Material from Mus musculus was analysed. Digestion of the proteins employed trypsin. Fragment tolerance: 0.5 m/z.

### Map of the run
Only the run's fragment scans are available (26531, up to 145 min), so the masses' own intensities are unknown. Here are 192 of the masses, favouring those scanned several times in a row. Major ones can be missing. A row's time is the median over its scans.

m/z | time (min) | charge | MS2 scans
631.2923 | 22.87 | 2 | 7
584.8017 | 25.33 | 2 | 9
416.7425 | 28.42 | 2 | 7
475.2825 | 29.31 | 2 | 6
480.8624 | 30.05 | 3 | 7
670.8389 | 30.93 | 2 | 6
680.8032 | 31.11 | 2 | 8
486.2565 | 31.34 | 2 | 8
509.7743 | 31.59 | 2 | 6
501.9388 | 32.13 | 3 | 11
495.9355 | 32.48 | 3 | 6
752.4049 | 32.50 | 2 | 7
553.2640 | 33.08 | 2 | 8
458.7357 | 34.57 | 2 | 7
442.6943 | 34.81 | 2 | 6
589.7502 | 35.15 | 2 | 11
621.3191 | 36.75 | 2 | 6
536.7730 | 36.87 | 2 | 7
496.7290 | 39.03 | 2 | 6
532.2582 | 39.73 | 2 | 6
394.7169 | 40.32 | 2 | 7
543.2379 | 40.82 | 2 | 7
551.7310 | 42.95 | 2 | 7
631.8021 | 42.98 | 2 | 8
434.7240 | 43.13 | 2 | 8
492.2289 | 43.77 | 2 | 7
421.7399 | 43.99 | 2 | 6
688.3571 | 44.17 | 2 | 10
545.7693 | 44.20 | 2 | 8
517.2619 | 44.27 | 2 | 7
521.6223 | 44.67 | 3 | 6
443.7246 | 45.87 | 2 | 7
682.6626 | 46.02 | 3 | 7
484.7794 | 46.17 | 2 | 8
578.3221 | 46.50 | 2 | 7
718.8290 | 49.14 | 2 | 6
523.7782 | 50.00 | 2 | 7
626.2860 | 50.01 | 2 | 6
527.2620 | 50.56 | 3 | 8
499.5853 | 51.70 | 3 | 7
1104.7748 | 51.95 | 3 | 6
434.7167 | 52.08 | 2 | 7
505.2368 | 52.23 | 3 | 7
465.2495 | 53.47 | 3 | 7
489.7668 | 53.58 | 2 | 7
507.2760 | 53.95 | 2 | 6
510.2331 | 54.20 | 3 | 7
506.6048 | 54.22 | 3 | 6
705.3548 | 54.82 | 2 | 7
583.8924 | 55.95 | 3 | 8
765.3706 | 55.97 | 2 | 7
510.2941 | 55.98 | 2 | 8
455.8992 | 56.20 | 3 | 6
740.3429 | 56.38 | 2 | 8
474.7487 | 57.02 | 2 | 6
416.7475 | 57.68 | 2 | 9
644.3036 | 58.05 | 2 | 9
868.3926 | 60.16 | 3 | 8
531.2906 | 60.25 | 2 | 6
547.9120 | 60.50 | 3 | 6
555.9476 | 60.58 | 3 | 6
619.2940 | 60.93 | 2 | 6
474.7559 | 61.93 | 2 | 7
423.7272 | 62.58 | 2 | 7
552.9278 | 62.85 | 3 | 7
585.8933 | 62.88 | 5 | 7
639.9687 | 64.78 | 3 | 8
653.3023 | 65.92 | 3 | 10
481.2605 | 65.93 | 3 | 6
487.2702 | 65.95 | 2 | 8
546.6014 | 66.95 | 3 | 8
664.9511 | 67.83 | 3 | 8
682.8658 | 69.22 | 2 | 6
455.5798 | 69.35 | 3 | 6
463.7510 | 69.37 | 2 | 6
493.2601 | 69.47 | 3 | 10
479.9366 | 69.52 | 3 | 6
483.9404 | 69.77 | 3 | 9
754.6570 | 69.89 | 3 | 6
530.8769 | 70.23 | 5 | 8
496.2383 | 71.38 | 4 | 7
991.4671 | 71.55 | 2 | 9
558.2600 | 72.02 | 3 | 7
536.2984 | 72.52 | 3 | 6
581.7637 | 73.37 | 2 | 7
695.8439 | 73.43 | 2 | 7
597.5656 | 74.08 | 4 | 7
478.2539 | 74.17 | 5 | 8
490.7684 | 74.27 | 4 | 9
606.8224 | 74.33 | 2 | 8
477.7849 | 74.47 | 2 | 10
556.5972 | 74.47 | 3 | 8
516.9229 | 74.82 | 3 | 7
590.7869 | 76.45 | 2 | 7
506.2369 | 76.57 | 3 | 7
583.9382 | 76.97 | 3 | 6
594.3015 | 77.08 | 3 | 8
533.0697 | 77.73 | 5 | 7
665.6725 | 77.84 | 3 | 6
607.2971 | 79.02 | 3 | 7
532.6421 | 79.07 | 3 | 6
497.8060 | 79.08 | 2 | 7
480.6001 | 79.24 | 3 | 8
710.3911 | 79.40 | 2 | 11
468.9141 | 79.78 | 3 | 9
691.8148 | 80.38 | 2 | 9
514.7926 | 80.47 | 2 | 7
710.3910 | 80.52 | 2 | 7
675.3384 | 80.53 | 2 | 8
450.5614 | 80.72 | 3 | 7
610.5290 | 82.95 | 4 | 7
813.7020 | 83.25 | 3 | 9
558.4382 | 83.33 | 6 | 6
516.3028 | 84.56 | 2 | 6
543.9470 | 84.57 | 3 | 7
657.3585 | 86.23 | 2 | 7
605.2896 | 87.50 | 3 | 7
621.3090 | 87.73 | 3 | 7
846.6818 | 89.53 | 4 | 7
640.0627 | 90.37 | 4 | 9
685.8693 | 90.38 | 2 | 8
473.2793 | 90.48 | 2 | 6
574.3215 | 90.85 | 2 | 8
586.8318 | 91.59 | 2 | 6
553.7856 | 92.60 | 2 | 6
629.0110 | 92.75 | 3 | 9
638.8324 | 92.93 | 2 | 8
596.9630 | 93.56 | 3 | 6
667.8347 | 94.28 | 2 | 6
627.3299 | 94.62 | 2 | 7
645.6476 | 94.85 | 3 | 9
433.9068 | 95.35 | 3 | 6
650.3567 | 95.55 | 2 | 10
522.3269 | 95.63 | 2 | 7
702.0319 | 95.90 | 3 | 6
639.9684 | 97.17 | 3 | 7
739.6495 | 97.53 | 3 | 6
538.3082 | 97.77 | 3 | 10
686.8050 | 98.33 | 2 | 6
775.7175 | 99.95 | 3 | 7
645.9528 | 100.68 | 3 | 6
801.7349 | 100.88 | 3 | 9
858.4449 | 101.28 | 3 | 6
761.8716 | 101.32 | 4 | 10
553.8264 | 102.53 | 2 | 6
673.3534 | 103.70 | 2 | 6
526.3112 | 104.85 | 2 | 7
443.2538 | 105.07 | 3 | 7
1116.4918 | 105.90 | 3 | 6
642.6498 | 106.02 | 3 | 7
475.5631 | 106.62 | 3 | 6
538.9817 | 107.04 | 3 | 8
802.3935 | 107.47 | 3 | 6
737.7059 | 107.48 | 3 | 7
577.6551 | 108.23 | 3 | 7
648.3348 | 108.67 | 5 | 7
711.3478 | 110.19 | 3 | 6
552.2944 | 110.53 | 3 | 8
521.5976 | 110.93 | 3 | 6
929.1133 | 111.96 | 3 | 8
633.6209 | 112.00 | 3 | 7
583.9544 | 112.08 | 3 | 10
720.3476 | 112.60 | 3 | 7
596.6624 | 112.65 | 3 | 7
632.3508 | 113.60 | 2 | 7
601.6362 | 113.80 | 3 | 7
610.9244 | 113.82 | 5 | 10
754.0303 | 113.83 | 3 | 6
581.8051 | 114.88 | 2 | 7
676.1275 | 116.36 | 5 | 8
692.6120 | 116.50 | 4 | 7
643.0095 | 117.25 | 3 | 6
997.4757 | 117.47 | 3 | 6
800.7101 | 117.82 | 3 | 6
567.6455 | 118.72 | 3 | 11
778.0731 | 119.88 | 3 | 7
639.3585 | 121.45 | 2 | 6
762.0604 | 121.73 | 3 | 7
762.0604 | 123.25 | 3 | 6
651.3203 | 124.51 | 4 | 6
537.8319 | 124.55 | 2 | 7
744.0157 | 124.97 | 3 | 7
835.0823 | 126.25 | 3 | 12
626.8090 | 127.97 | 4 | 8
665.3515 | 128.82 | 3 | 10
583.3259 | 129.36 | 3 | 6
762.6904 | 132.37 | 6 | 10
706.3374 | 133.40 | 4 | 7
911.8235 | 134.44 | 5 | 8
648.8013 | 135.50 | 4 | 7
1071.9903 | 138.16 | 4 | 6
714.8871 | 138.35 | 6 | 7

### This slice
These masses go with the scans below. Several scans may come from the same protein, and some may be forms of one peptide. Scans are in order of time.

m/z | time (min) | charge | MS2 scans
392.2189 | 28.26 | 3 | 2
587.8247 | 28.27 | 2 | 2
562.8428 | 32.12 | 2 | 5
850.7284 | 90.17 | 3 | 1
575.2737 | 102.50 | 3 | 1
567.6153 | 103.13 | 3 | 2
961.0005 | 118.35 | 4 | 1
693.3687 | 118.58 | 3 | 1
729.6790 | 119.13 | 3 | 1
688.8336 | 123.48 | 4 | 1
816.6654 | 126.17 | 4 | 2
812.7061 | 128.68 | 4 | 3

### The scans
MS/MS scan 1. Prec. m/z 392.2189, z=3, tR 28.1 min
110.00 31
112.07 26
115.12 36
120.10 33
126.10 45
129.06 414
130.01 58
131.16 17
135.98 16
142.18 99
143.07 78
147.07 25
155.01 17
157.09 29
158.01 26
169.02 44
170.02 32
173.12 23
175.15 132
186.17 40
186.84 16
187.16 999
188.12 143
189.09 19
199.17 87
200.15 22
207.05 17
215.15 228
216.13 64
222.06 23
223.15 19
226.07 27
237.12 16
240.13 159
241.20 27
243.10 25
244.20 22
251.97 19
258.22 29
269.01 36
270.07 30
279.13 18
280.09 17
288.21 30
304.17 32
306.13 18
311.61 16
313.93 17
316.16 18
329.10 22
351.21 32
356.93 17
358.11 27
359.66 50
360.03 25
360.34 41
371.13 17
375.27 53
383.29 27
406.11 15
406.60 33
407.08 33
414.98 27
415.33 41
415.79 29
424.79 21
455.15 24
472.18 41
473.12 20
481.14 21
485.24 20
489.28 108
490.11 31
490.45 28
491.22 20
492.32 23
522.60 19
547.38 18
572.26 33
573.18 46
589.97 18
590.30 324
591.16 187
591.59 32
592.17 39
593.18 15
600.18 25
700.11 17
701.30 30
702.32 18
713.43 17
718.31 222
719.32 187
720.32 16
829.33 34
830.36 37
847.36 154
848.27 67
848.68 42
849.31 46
Best candidate: TLIEKTNAER 99%
Protein: Clusterin (Clu, Q06890)
Annotation: [(175.15, "y(1)"), (304.17, "y(2)"), (375.27, "y(3)"), (489.28, "y(4)"), (590.30, "y(5)"), (718.31, "y(6)"), (240.13, "y(6)³⁺"), (847.36, "y(7)"), (215.15, "b(2)"), (157.09, "y(1)-H2O"), (187.16, "a(2)"), (490.11, "y(4) iso1"), (848.27, "y(7) iso1")]

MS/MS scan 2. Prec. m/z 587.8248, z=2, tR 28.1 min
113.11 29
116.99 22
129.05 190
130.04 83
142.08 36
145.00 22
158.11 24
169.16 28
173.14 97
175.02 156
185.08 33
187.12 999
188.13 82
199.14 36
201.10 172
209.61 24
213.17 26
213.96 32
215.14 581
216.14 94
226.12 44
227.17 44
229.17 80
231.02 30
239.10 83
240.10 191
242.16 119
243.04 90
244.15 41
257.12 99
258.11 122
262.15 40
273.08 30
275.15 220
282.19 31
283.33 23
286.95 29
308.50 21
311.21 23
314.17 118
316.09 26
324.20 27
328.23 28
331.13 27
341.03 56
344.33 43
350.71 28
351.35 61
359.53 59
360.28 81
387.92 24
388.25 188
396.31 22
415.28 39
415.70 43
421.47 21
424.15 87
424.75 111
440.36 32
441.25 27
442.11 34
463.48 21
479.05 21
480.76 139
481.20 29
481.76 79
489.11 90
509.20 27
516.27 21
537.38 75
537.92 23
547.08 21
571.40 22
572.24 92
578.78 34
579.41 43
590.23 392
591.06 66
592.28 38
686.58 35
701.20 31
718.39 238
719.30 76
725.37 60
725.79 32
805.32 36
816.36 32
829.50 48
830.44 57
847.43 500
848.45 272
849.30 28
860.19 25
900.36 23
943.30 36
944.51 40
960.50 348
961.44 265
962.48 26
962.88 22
Same neutral mass as scan 1, at another charge and at about the same time. Recurring here: that scan's b(2), y(1), y(4), y(5), y(6) and y(7).
Best candidate: TLIEKTNAER 99%
Protein: Clusterin (Clu, Q06890)
Annotation: [(175.02, "y(1)"), (489.11, "y(4)"), (590.23, "y(5)"), (718.39, "y(6)"), (847.43, "y(7)"), (424.15, "y(7)²⁺"), (960.50, "y(8)"), (480.76, "y(8)²⁺"), (215.14, "b(2)"), (328.23, "b(3)"), (158.11, "y(1)-NH3"), (572.24, "y(5)-H2O"), (829.50, "y(7)-H2O"), (187.12, "a(2)"), (591.06, "y(5) iso1"), (719.30, "y(6) iso1"), (848.45, "y(7) iso1"), (961.44, "y(8) iso1")]

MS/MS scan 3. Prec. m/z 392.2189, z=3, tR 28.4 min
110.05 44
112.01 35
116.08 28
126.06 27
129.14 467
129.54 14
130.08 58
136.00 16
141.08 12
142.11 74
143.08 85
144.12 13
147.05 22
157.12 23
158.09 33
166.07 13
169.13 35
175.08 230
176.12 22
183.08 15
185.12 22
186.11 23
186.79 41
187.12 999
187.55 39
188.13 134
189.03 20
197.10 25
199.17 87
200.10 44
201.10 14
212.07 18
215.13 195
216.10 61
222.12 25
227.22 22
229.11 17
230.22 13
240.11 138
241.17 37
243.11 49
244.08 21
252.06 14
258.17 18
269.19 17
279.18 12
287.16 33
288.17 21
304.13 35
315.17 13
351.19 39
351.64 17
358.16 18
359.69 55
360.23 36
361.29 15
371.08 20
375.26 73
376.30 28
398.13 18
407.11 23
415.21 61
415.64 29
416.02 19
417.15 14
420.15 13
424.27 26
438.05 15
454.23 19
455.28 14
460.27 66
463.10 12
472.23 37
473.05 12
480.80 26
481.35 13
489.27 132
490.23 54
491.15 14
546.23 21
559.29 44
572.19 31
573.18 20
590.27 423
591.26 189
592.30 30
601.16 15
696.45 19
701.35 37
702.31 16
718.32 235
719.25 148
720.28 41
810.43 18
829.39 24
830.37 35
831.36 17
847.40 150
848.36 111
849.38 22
Same precursor as scan 1 and at about the same time. The peaks in common include that scan's y(1), y(2), y(3), y(4), y(5), y(6), y(6)³⁺ and y(7).
Best candidate: TLIEKTNAER 99%
Protein: Clusterin (Clu, Q06890)
Annotation: [(175.08, "y(1)"), (304.13, "y(2)"), (375.26, "y(3)"), (489.27, "y(4)"), (590.27, "y(5)"), (718.32, "y(6)"), (359.69, "y(6)²⁺"), (240.11, "y(6)³⁺"), (847.40, "y(7)"), (424.27, "y(7)²⁺"), (480.80, "y(8)²⁺"), (215.13, "b(2)"), (157.12, "y(1)-H2O"), (158.09, "y(1)-NH3"), (197.10, "b(2)-H2O"), (187.12, "a(2)"), (490.23, "y(4) iso1"), (591.26, "y(5) iso1")]

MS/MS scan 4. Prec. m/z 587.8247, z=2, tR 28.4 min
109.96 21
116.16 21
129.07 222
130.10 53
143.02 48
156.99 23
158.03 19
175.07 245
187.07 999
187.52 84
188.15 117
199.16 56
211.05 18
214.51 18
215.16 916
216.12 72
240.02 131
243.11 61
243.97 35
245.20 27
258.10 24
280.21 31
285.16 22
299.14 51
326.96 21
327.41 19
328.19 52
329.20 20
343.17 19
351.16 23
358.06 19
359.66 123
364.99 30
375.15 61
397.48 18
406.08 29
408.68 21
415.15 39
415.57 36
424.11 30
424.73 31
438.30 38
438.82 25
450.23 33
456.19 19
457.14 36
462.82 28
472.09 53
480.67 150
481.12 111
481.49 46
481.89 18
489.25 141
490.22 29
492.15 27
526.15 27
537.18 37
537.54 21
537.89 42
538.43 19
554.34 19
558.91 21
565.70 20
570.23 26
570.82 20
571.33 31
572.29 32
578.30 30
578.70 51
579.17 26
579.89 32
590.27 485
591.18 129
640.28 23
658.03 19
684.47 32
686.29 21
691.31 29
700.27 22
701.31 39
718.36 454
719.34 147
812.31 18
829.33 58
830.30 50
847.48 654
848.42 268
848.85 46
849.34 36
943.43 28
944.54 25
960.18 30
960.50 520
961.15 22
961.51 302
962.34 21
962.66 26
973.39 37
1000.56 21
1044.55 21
The same neutral mass as scan 1, at another charge and at about the same time. Recurring here: that scan's b(2), y(1), y(3), y(4), y(5), y(6) and y(7).
Best candidate: TLIEKTNAER 99%
Protein: Clusterin (Clu, Q06890)
Annotation: [(175.07, "y(1)"), (375.15, "y(3)"), (489.25, "y(4)"), (590.27, "y(5)"), (718.36, "y(6)"), (359.66, "y(6)²⁺"), (847.48, "y(7)"), (960.50, "y(8)"), (480.67, "y(8)²⁺"), (215.16, "b(2)"), (328.19, "b(3)"), (1000.56, "b(9)"), (572.29, "y(5)-H2O"), (700.27, "y(6)-H2O"), (701.31, "y(6)-NH3"), (829.33, "y(7)-H2O"), (943.43, "y(8)-NH3"), (187.07, "a(2)"), (490.22, "y(4) iso1"), (591.18, "y(5) iso1"), (719.34, "y(6) iso1"), (848.42, "y(7) iso1")]

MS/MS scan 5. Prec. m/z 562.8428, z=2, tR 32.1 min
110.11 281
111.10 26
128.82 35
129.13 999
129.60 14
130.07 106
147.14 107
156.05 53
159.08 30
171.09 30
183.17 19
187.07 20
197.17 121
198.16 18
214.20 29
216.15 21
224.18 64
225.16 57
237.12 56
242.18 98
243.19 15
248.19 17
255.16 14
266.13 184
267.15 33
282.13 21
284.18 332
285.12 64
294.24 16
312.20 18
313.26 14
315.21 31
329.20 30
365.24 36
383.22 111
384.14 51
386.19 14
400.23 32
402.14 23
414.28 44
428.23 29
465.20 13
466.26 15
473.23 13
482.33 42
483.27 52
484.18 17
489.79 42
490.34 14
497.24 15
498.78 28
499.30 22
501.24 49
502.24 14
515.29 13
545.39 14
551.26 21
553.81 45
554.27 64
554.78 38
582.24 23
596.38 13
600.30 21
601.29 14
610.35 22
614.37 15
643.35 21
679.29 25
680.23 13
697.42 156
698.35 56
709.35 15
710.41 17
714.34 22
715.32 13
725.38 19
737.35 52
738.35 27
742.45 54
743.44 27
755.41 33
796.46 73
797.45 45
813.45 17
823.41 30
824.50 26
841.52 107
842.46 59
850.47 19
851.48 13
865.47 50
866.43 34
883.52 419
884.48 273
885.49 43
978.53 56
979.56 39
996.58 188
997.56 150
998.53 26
Best candidate: KLSVSQVVHK 99%
Protein: Serine protease inhibitor A3K (Serpina3k, P07759)
Annotation: [(147.14, "y(1)"), (284.18, "y(2)"), (383.22, "y(3)"), (482.33, "y(4)"), (610.35, "y(5)"), (697.42, "y(6)"), (796.46, "y(7)"), (883.52, "y(8)"), (996.58, "y(9)"), (498.78, "y(9)²⁺"), (242.18, "b(2)"), (329.20, "b(3)"), (428.23, "b(4)"), (643.35, "b(6)"), (742.45, "b(7)"), (841.52, "b(8)"), (129.13, "y(1)-H2O"), (266.13, "y(2)-H2O"), (365.24, "y(3)-H2O"), (865.47, "y(8)-H2O"), (224.18, "b(2)-H2O"), (823.41, "b(8)-H2O"), (214.20, "a(2)"), (400.23, "a(4)"), (110.11, "imm. H"), (698.35, "y(6) iso1"), (743.44, "b(7) iso1"), (797.45, "y(7) iso1"), (842.46, "b(8) iso1"), (884.48, "y(8) iso1"), (997.56, "y(9) iso1")]

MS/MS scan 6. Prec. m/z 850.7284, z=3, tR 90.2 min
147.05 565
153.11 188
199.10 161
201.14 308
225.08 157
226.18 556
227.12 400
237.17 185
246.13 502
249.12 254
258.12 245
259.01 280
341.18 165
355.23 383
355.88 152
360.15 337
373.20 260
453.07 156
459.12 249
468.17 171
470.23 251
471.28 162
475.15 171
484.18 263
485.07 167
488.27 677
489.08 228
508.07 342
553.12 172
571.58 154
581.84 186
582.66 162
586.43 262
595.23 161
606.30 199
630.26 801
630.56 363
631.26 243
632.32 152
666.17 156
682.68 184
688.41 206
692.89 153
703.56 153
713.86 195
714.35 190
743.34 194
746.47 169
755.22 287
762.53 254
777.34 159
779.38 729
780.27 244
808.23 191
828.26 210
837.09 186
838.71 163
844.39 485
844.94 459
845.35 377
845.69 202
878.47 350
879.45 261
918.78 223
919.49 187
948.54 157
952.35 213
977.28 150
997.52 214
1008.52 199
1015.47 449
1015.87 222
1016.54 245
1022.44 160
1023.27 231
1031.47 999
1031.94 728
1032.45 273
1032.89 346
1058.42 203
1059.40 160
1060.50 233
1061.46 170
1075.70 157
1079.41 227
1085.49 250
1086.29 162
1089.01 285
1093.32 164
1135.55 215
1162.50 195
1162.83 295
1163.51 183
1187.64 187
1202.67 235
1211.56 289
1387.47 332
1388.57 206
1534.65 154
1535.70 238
Best candidate: no peptide assigned

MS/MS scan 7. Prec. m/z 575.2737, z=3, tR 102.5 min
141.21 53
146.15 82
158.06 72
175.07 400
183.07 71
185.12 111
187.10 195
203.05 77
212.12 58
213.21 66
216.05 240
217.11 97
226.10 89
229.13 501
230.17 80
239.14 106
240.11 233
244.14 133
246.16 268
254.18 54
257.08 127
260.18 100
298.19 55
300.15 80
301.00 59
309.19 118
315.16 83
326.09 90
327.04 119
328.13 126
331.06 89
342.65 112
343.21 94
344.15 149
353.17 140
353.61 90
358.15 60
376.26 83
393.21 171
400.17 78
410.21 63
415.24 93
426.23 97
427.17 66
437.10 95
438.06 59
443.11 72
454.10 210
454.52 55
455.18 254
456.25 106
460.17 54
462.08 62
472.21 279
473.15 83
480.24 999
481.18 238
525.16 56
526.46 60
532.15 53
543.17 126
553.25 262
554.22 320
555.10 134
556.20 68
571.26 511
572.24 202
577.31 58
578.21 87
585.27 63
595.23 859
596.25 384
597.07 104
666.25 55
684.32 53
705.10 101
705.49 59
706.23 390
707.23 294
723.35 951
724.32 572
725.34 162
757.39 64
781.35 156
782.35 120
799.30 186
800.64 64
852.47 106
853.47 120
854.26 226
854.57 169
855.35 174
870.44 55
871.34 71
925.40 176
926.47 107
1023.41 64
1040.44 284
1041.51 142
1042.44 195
Best candidate: QQSQVLDAMQDSFAR 99%
Protein: Clusterin (Clu, Q06890)
Annotation: [(175.07, "y(1)"), (246.16, "y(2)"), (393.21, "y(3)"), (480.24, "y(4)"), (595.23, "y(5)"), (298.19, "y(5)²⁺"), (723.35, "y(6)"), (925.40, "y(8)"), (1040.44, "y(9)"), (257.08, "b(2)"), (344.15, "b(3)"), (472.21, "b(4)"), (571.26, "b(5)"), (684.32, "b(6)"), (799.30, "b(7)"), (400.17, "b(7)²⁺"), (870.44, "b(8)"), (158.06, "y(1)-NH3"), (578.21, "y(5)-NH3"), (1023.41, "y(9)-NH3"), (239.14, "b(2)-H2O"), (240.11, "b(2)-NH3"), (326.09, "b(3)-H2O"), (455.18, "b(4)-NH3"), (553.25, "b(5)-H2O"), (554.22, "b(5)-NH3"), (781.35, "b(7)-H2O"), (229.13, "a(2)"), (456.25, "b(4)-NH3 iso1"), (473.15, "b(4) iso1"), (481.18, "y(4) iso1"), (555.10, "b(5)-NH3 iso1"), (572.24, "b(5) iso1"), (596.25, "y(5) iso1"), (724.32, "y(6) iso1"), (926.47, "y(8) iso1"), (1041.51, "y(9) iso1")]

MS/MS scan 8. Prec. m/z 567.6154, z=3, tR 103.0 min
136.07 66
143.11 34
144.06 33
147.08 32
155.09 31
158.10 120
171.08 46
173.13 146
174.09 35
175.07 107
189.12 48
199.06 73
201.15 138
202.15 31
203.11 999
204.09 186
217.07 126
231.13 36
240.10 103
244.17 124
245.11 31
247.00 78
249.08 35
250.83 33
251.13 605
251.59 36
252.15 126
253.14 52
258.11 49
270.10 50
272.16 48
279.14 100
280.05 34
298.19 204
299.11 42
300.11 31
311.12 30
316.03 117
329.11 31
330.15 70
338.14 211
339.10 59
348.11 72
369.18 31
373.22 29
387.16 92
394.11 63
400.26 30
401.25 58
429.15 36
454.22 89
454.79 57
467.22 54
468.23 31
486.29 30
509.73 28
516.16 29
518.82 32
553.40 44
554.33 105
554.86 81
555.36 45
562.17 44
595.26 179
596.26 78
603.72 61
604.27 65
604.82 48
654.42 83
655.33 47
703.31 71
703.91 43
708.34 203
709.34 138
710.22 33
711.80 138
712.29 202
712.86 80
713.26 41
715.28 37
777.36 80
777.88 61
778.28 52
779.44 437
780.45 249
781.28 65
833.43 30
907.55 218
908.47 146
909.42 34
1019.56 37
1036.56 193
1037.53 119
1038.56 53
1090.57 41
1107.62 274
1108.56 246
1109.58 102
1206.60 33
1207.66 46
Best candidate: FMDTVAEKALQEYR 99%
Protein: Clusterin (Clu, Q06890)
Annotation: [(175.07, "y(1)"), (338.14, "y(2)"), (467.22, "y(3)"), (595.26, "y(4)"), (708.34, "y(5)"), (779.44, "y(6)"), (907.55, "y(7)"), (454.22, "y(7)²⁺"), (1036.56, "y(8)"), (1107.62, "y(9)"), (1206.60, "y(10)"), (654.42, "y(11)²⁺"), (712.29, "y(12)²⁺"), (777.36, "y(13)²⁺"), (279.14, "b(2)"), (394.11, "b(3)"), (158.10, "y(1)-NH3"), (251.13, "a(2)"), (136.07, "imm. Y"), (596.26, "y(4) iso1"), (780.45, "y(6) iso1"), (908.47, "y(7) iso1"), (1037.53, "y(8) iso1")]

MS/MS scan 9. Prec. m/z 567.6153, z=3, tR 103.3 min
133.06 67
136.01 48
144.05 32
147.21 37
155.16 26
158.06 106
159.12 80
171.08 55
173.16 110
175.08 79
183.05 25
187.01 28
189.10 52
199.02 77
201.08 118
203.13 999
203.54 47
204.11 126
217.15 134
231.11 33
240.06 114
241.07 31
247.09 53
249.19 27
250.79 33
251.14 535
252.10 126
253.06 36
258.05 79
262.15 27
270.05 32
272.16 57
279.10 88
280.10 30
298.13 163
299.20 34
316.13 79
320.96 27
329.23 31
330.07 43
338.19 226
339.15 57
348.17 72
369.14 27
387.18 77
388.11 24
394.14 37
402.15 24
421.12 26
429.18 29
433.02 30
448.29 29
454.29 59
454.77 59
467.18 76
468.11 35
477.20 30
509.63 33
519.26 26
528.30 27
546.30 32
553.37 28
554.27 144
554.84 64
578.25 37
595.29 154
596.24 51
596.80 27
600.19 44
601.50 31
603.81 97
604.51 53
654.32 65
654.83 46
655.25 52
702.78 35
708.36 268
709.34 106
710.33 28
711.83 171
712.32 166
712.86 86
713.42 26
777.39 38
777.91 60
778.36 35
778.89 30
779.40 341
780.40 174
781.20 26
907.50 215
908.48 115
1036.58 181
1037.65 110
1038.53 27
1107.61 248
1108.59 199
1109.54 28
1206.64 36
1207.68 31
The same precursor as scan 8 and at about the same time. The peaks in common include that scan's y(7), y(7)²⁺, y(8), y(9), y(10), y(11)²⁺, y(12)²⁺ and y(13)²⁺.
Best candidate: FMDTVAEKALQEYR 99%
Protein: Clusterin (Clu, Q06890)
Annotation: [(175.08, "y(1)"), (338.19, "y(2)"), (595.29, "y(4)"), (708.36, "y(5)"), (779.40, "y(6)"), (907.50, "y(7)"), (454.29, "y(7)²⁺"), (1036.58, "y(8)"), (1107.61, "y(9)"), (1206.64, "y(10)"), (603.81, "y(10)²⁺"), (654.32, "y(11)²⁺"), (711.83, "y(12)²⁺"), (777.39, "y(13)²⁺"), (279.10, "b(2)"), (394.14, "b(3)"), (158.06, "y(1)-NH3"), (578.25, "y(4)-NH3"), (477.20, "b(4)-H2O"), (251.14, "a(2)"), (298.13, "y(4)²⁺ or b(5)²⁺"), (554.27, "y(9)²⁺ or b(10)²⁺"), (136.01, "imm. Y"), (596.24, "y(4) iso1"), (709.34, "y(5) iso1"), (780.40, "y(6) iso1"), (908.48, "y(7) iso1"), (1037.65, "y(8) iso1"), (1108.59, "y(9) iso1"), (1207.68, "y(10) iso1")]

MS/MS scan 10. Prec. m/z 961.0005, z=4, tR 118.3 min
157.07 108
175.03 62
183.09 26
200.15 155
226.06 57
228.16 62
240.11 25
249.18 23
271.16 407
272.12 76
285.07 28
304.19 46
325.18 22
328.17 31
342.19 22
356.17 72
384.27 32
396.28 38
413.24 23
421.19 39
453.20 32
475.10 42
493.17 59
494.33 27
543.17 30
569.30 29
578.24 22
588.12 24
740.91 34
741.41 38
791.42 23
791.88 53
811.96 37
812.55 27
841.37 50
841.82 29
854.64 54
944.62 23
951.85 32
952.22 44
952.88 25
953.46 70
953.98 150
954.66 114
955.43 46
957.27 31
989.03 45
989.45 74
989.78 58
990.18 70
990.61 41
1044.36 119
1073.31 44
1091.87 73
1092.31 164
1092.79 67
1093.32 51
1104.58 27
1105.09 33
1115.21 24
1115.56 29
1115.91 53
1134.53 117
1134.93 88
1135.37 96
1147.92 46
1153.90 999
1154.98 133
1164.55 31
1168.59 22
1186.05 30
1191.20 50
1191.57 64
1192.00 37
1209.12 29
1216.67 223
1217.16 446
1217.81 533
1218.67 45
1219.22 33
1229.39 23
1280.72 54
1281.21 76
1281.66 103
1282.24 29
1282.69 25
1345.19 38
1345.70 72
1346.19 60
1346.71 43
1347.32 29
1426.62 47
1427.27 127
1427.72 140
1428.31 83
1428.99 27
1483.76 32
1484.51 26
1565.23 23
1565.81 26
Best candidate: GVNIGGAGSYIYEKPQTEAPQVTGPIEVPVVRTEER 99%
Protein: Cysteine-rich protein 2 (Crip2, Q9DCT8)
Annotation: [(175.03, "y(1)"), (304.19, "y(2)"), (740.91, "y(13)²⁺"), (791.42, "y(14)²⁺"), (953.98, "y(17)²⁺"), (989.03, "y(18)²⁺"), (1216.67, "y(22)²⁺"), (1280.72, "y(23)²⁺"), (1345.19, "y(24)²⁺"), (157.07, "b(2)"), (271.16, "b(3)"), (384.27, "b(4)"), (569.30, "b(7)"), (989.45, "b(11)"), (1281.66, "b(13)"), (1134.53, "b(12)-H2O or y(31)³⁺")]

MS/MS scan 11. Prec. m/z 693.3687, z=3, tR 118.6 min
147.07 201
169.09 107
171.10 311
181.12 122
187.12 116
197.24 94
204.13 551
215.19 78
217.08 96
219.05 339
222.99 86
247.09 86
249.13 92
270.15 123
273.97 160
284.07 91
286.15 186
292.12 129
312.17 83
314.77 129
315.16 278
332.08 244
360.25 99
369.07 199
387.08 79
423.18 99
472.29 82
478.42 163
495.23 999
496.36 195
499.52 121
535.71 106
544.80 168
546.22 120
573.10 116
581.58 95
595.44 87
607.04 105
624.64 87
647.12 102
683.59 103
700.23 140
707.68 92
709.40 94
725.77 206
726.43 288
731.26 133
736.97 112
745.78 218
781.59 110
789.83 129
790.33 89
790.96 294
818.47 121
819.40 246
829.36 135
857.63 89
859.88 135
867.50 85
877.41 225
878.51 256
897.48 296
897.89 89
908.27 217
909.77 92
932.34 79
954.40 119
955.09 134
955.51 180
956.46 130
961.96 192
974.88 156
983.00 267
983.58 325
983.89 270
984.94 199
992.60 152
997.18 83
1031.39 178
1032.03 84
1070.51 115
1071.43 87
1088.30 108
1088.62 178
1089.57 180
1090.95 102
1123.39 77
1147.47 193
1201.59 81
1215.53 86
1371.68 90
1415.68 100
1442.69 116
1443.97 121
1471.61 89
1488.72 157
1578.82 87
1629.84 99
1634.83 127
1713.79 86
Best candidate: IGDTIEFRGPN(deam)GLLVYQGK 90%
Protein: NADH-cytochrome b5 reductase 3 (Cyb5r3, Q9DCN2)
Annotation: [(147.07, "y(1)"), (204.13, "y(2)"), (332.08, "y(3)"), (495.23, "y(4)"), (877.41, "y(8)"), (992.60, "y(9)"), (1089.57, "y(10)"), (1578.82, "y(14)"), (789.83, "y(14)²⁺"), (897.48, "y(16)²⁺"), (954.40, "y(17)²⁺"), (983.00, "y(18)²⁺"), (171.10, "b(2)"), (286.15, "b(3)"), (387.08, "b(4)"), (932.34, "b(8)"), (1201.59, "b(11)"), (1371.68, "b(13)"), (187.12, "y(2)-NH3"), (472.29, "a(5)"), (315.16, "y(3)-NH3 or b(6)²⁺"), (496.36, "y(4) iso1")]

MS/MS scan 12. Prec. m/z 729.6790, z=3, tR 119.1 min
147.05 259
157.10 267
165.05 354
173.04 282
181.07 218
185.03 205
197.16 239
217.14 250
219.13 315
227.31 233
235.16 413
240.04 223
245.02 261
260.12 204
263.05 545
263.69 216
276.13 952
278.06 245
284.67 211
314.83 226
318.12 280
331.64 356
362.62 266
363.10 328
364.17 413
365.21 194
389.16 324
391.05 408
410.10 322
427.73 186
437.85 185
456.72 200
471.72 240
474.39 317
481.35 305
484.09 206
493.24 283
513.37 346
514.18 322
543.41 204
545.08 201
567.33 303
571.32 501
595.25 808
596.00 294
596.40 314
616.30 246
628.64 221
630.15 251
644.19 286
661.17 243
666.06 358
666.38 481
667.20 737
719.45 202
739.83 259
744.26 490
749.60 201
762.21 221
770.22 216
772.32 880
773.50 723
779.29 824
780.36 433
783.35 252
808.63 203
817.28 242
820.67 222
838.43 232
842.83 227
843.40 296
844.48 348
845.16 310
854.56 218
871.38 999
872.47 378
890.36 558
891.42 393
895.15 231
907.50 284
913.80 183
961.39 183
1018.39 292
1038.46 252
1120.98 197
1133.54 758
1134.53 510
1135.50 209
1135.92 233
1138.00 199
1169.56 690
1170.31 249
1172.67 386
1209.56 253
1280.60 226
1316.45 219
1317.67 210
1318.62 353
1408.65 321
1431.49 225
Best candidate: IRENMQVFDFQLASDDMK 99%
Protein: Aldo-keto reductase family 1 member C18 (Akr1c18, Q8K023)
Annotation: [(147.05, "y(1)"), (278.06, "y(2)"), (197.16, "y(3)²⁺"), (595.25, "y(5)"), (666.38, "y(6)"), (779.29, "y(7)"), (907.50, "y(8)"), (1169.56, "y(10)"), (1316.45, "y(11)"), (895.15, "y(15)²⁺"), (513.37, "b(4)"), (644.19, "b(5)"), (871.38, "b(7)"), (1018.39, "b(8)"), (1133.54, "b(9)"), (567.33, "b(9)²⁺"), (1280.60, "b(10)"), (1408.65, "b(11)"), (260.12, "y(2)-H2O"), (616.30, "a(5)"), (843.40, "a(7)"), (772.32, "b(6) or y(13)²⁺"), (780.36, "y(7) iso1"), (872.47, "b(7) iso1"), (1134.53, "b(9) iso1")]

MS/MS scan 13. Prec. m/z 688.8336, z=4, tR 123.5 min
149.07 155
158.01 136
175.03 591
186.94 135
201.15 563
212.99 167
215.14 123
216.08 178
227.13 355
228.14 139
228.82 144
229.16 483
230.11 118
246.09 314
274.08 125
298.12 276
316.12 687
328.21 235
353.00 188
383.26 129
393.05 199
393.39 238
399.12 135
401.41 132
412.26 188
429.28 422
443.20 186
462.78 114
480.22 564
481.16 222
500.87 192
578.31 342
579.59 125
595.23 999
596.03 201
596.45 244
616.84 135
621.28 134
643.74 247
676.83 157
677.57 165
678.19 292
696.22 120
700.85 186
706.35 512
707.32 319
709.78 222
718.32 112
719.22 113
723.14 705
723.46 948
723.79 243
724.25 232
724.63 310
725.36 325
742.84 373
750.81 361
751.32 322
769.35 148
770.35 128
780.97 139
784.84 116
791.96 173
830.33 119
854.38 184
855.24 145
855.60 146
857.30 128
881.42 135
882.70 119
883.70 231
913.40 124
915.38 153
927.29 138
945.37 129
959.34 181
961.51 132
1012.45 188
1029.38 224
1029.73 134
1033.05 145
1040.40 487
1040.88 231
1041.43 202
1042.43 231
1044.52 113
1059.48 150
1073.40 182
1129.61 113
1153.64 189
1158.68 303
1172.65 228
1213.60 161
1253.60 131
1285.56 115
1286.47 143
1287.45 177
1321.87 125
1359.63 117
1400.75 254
Relative to scan 7, this peptide measures about 1028.51 Da heavier. The peaks in common include that scan's y(1), y(2), y(3), y(4), y(5), y(6) and y(9). Moved by the same mass: that scan's b(2) to 1285.56 (b(11) here).
Best candidate: IDSLLESDRQQSQVLDAMQDSFAR 99%
Protein: Clusterin (Clu, Q06890)
Annotation: [(175.03, "y(1)"), (246.09, "y(2)"), (393.05, "y(3)"), (480.22, "y(4)"), (595.23, "y(5)"), (723.46, "y(6)"), (854.38, "y(7)"), (1040.40, "y(9)"), (229.16, "b(2)"), (316.12, "b(3)"), (429.28, "b(4)"), (1285.56, "b(11)"), (750.81, "b(13)²⁺"), (158.01, "y(1)-NH3"), (1012.45, "b(9)-NH3"), (201.15, "a(2)"), (298.12, "b(3)-H2O or y(5)²⁺"), (1153.64, "y(10) or y(20)-H2O²⁺"), (481.16, "y(4) iso1"), (596.03, "y(5) iso1")]

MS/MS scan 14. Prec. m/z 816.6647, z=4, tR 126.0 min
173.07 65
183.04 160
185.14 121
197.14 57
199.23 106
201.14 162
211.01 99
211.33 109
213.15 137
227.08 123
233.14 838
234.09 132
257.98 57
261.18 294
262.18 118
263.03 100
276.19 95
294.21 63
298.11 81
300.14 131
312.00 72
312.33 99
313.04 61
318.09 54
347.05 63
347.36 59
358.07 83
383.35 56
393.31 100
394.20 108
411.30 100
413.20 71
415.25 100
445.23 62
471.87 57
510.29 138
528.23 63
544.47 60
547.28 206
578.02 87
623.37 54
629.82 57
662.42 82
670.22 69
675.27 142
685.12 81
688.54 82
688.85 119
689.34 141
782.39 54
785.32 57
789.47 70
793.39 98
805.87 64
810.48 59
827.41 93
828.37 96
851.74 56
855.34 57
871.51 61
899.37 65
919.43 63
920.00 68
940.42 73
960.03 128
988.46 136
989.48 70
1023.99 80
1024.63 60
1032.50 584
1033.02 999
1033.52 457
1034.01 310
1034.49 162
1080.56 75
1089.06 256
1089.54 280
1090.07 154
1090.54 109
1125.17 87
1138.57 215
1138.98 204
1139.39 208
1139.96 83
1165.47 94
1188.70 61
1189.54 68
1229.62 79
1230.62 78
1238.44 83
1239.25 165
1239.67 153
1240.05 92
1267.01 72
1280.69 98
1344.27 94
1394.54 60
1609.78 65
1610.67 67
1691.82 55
Best candidate: LFDSDPITVVLPEEVSKDNPKFMDTVAEK 99%
Protein: Clusterin (Clu, Q06890)
Annotation: [(276.19, "y(2)"), (347.05, "y(3)"), (547.28, "y(5)"), (662.42, "y(6)"), (793.39, "y(7)"), (940.42, "y(8)"), (1165.47, "y(10)"), (1394.54, "y(12)"), (1609.78, "y(14)"), (919.43, "y(16)²⁺"), (1032.50, "y(18)²⁺"), (1089.06, "y(19)²⁺"), (1138.57, "y(20)²⁺"), (1238.44, "y(22)²⁺"), (261.18, "b(2)"), (675.27, "b(6)"), (988.46, "b(9)"), (828.37, "b(15)²⁺"), (1691.82, "y(15)-NH3"), (1229.62, "y(22)-H2O²⁺"), (358.07, "b(3)-H2O"), (233.14, "a(2)"), (989.48, "b(9) iso1"), (1610.67, "y(14) iso1")]

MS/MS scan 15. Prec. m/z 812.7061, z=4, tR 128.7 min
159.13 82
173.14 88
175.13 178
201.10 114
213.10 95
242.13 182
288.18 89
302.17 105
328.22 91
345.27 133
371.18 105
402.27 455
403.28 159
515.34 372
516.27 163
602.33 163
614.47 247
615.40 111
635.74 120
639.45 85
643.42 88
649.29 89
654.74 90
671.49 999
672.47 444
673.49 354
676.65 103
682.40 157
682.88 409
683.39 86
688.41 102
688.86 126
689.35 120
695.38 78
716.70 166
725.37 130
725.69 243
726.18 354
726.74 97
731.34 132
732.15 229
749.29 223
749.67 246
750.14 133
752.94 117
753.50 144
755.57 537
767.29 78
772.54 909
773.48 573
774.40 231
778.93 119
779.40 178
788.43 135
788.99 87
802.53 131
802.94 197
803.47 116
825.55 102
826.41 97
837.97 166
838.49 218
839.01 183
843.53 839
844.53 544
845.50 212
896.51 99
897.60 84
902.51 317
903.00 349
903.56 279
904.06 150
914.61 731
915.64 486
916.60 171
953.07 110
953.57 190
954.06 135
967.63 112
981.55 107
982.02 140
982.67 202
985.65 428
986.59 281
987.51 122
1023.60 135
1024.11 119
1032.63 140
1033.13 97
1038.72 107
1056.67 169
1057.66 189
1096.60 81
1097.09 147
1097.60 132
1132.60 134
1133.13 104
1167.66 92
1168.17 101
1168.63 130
Best candidate: KLSVSQVVHKAVLDVAETGTEAAAATGVIGGIR 99%
Protein: Serine protease inhibitor A3K (Serpina3k, P07759)
Annotation: [(175.13, "y(1)"), (288.18, "y(2)"), (345.27, "y(3)"), (402.27, "y(4)"), (614.47, "y(6)"), (671.49, "y(7)"), (772.54, "y(8)"), (843.53, "y(9)"), (914.61, "y(10)"), (985.65, "y(11)"), (1056.67, "y(12)"), (643.42, "b(6)"), (695.38, "b(13)²⁺"), (837.97, "b(16)²⁺"), (903.00, "b(17)²⁺"), (953.07, "b(18)²⁺"), (1096.60, "b(21)²⁺"), (328.22, "y(3)-NH3"), (825.55, "y(9)-H2O"), (967.63, "y(11)-H2O"), (515.34, "y(5) or b(5)"), (802.53, "b(15)²⁺ or b(24)³⁺"), (1167.66, "b(23)²⁺ or y(13)-H2O"), (403.28, "y(4) iso1"), (615.40, "y(6) iso1"), (672.47, "y(7) iso1"), (773.48, "y(8) iso1"), (844.53, "y(9) iso1"), (915.64, "y(10) iso1")]

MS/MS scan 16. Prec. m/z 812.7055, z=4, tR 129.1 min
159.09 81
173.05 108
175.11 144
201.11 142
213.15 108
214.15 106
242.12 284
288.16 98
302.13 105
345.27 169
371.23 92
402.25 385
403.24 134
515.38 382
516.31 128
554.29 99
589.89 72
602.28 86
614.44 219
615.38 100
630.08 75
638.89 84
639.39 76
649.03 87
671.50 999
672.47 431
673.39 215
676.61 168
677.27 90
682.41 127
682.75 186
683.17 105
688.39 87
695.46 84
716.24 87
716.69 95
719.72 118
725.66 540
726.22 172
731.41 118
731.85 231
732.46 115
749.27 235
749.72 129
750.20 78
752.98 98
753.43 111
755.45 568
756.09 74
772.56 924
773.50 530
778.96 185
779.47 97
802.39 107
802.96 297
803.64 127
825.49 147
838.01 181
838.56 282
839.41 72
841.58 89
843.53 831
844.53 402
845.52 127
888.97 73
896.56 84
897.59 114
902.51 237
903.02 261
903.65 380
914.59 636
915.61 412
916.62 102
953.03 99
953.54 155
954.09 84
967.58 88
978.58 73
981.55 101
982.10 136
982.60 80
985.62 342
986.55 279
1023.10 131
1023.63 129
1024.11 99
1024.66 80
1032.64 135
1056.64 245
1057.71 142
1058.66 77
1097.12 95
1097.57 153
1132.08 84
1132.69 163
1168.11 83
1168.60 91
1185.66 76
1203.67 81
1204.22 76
Same precursor as scan 15 and at about the same time. Recurring here: scan 15's y(4), y(6), y(7), y(8), y(9), y(10), y(11) and y(12).
Best candidate: KLSVSQVVHKAVLDVAETGTEAAAATGVIGGIR 99%
Protein: Serine protease inhibitor A3K (Serpina3k, P07759)
Annotation: [(175.11, "y(1)"), (288.16, "y(2)"), (345.27, "y(3)"), (402.25, "y(4)"), (614.44, "y(6)"), (671.50, "y(7)"), (772.56, "y(8)"), (843.53, "y(9)"), (914.59, "y(10)"), (985.62, "y(11)"), (1056.64, "y(12)"), (1185.66, "y(13)"), (1204.22, "y(25)²⁺"), (841.58, "b(8)"), (978.58, "b(9)"), (638.89, "b(12)²⁺"), (695.46, "b(13)²⁺"), (752.98, "b(14)²⁺"), (838.01, "b(16)²⁺"), (902.51, "b(17)²⁺"), (953.54, "b(18)²⁺"), (981.55, "b(19)²⁺"), (1132.08, "b(22)²⁺"), (825.49, "y(9)-H2O"), (896.56, "y(10)-H2O"), (897.59, "y(10)-NH3"), (967.58, "y(11)-H2O"), (515.38, "y(5) or b(5)"), (755.45, "b(22)³⁺ or y(8)-NH3"), (403.24, "y(4) iso1"), (615.38, "y(6) iso1"), (672.47, "y(7) iso1"), (773.50, "y(8) iso1"), (844.53, "y(9) iso1"), (915.61, "y(10) iso1"), (1057.71, "y(12) iso1")]

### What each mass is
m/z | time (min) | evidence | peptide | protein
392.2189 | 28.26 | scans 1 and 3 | TLIEKTNAER | Clu
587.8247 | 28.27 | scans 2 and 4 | TLIEKTNAER | Clu
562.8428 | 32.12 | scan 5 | KLSVSQVVHK | Serpina3k
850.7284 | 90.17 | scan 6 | unknown | -
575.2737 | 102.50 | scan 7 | QQSQVLDAMQDSFAR | Clu
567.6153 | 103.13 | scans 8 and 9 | FMDTVAEKALQEYR | Clu
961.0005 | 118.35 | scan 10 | GVNIGGAGSYIYEKPQTEAPQVTGPIEVPVVRTEER | Crip2
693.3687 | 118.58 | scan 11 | IGDTIEFRGPN(deam)GLLVYQGK | Cyb5r3
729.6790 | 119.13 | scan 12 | IRENMQVFDFQLASDDMK | Akr1c18
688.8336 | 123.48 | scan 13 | IDSLLESDRQQSQVLDAMQDSFAR | Clu
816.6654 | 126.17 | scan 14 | LFDSDPITVVLPEEVSKDNPKFMDTVAEK | Clu
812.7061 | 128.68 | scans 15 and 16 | KLSVSQVVHKAVLDVAETGTEAAAATGVIGGIR | Serpina3k

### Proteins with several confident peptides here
- Scans 1, 2, 3, 4, 7, 8, 9, 13 and 14: 5 peptides of Clusterin (Clu, Q06890). These scans cover residues 57-66, 158-181 and 408-442 of its 448 residues.
- Scans 5, 15 and 16: 2 peptides of Serine protease inhibitor A3K (Serpina3k, P07759). These scans cover residues 351-383 of its 418 residues.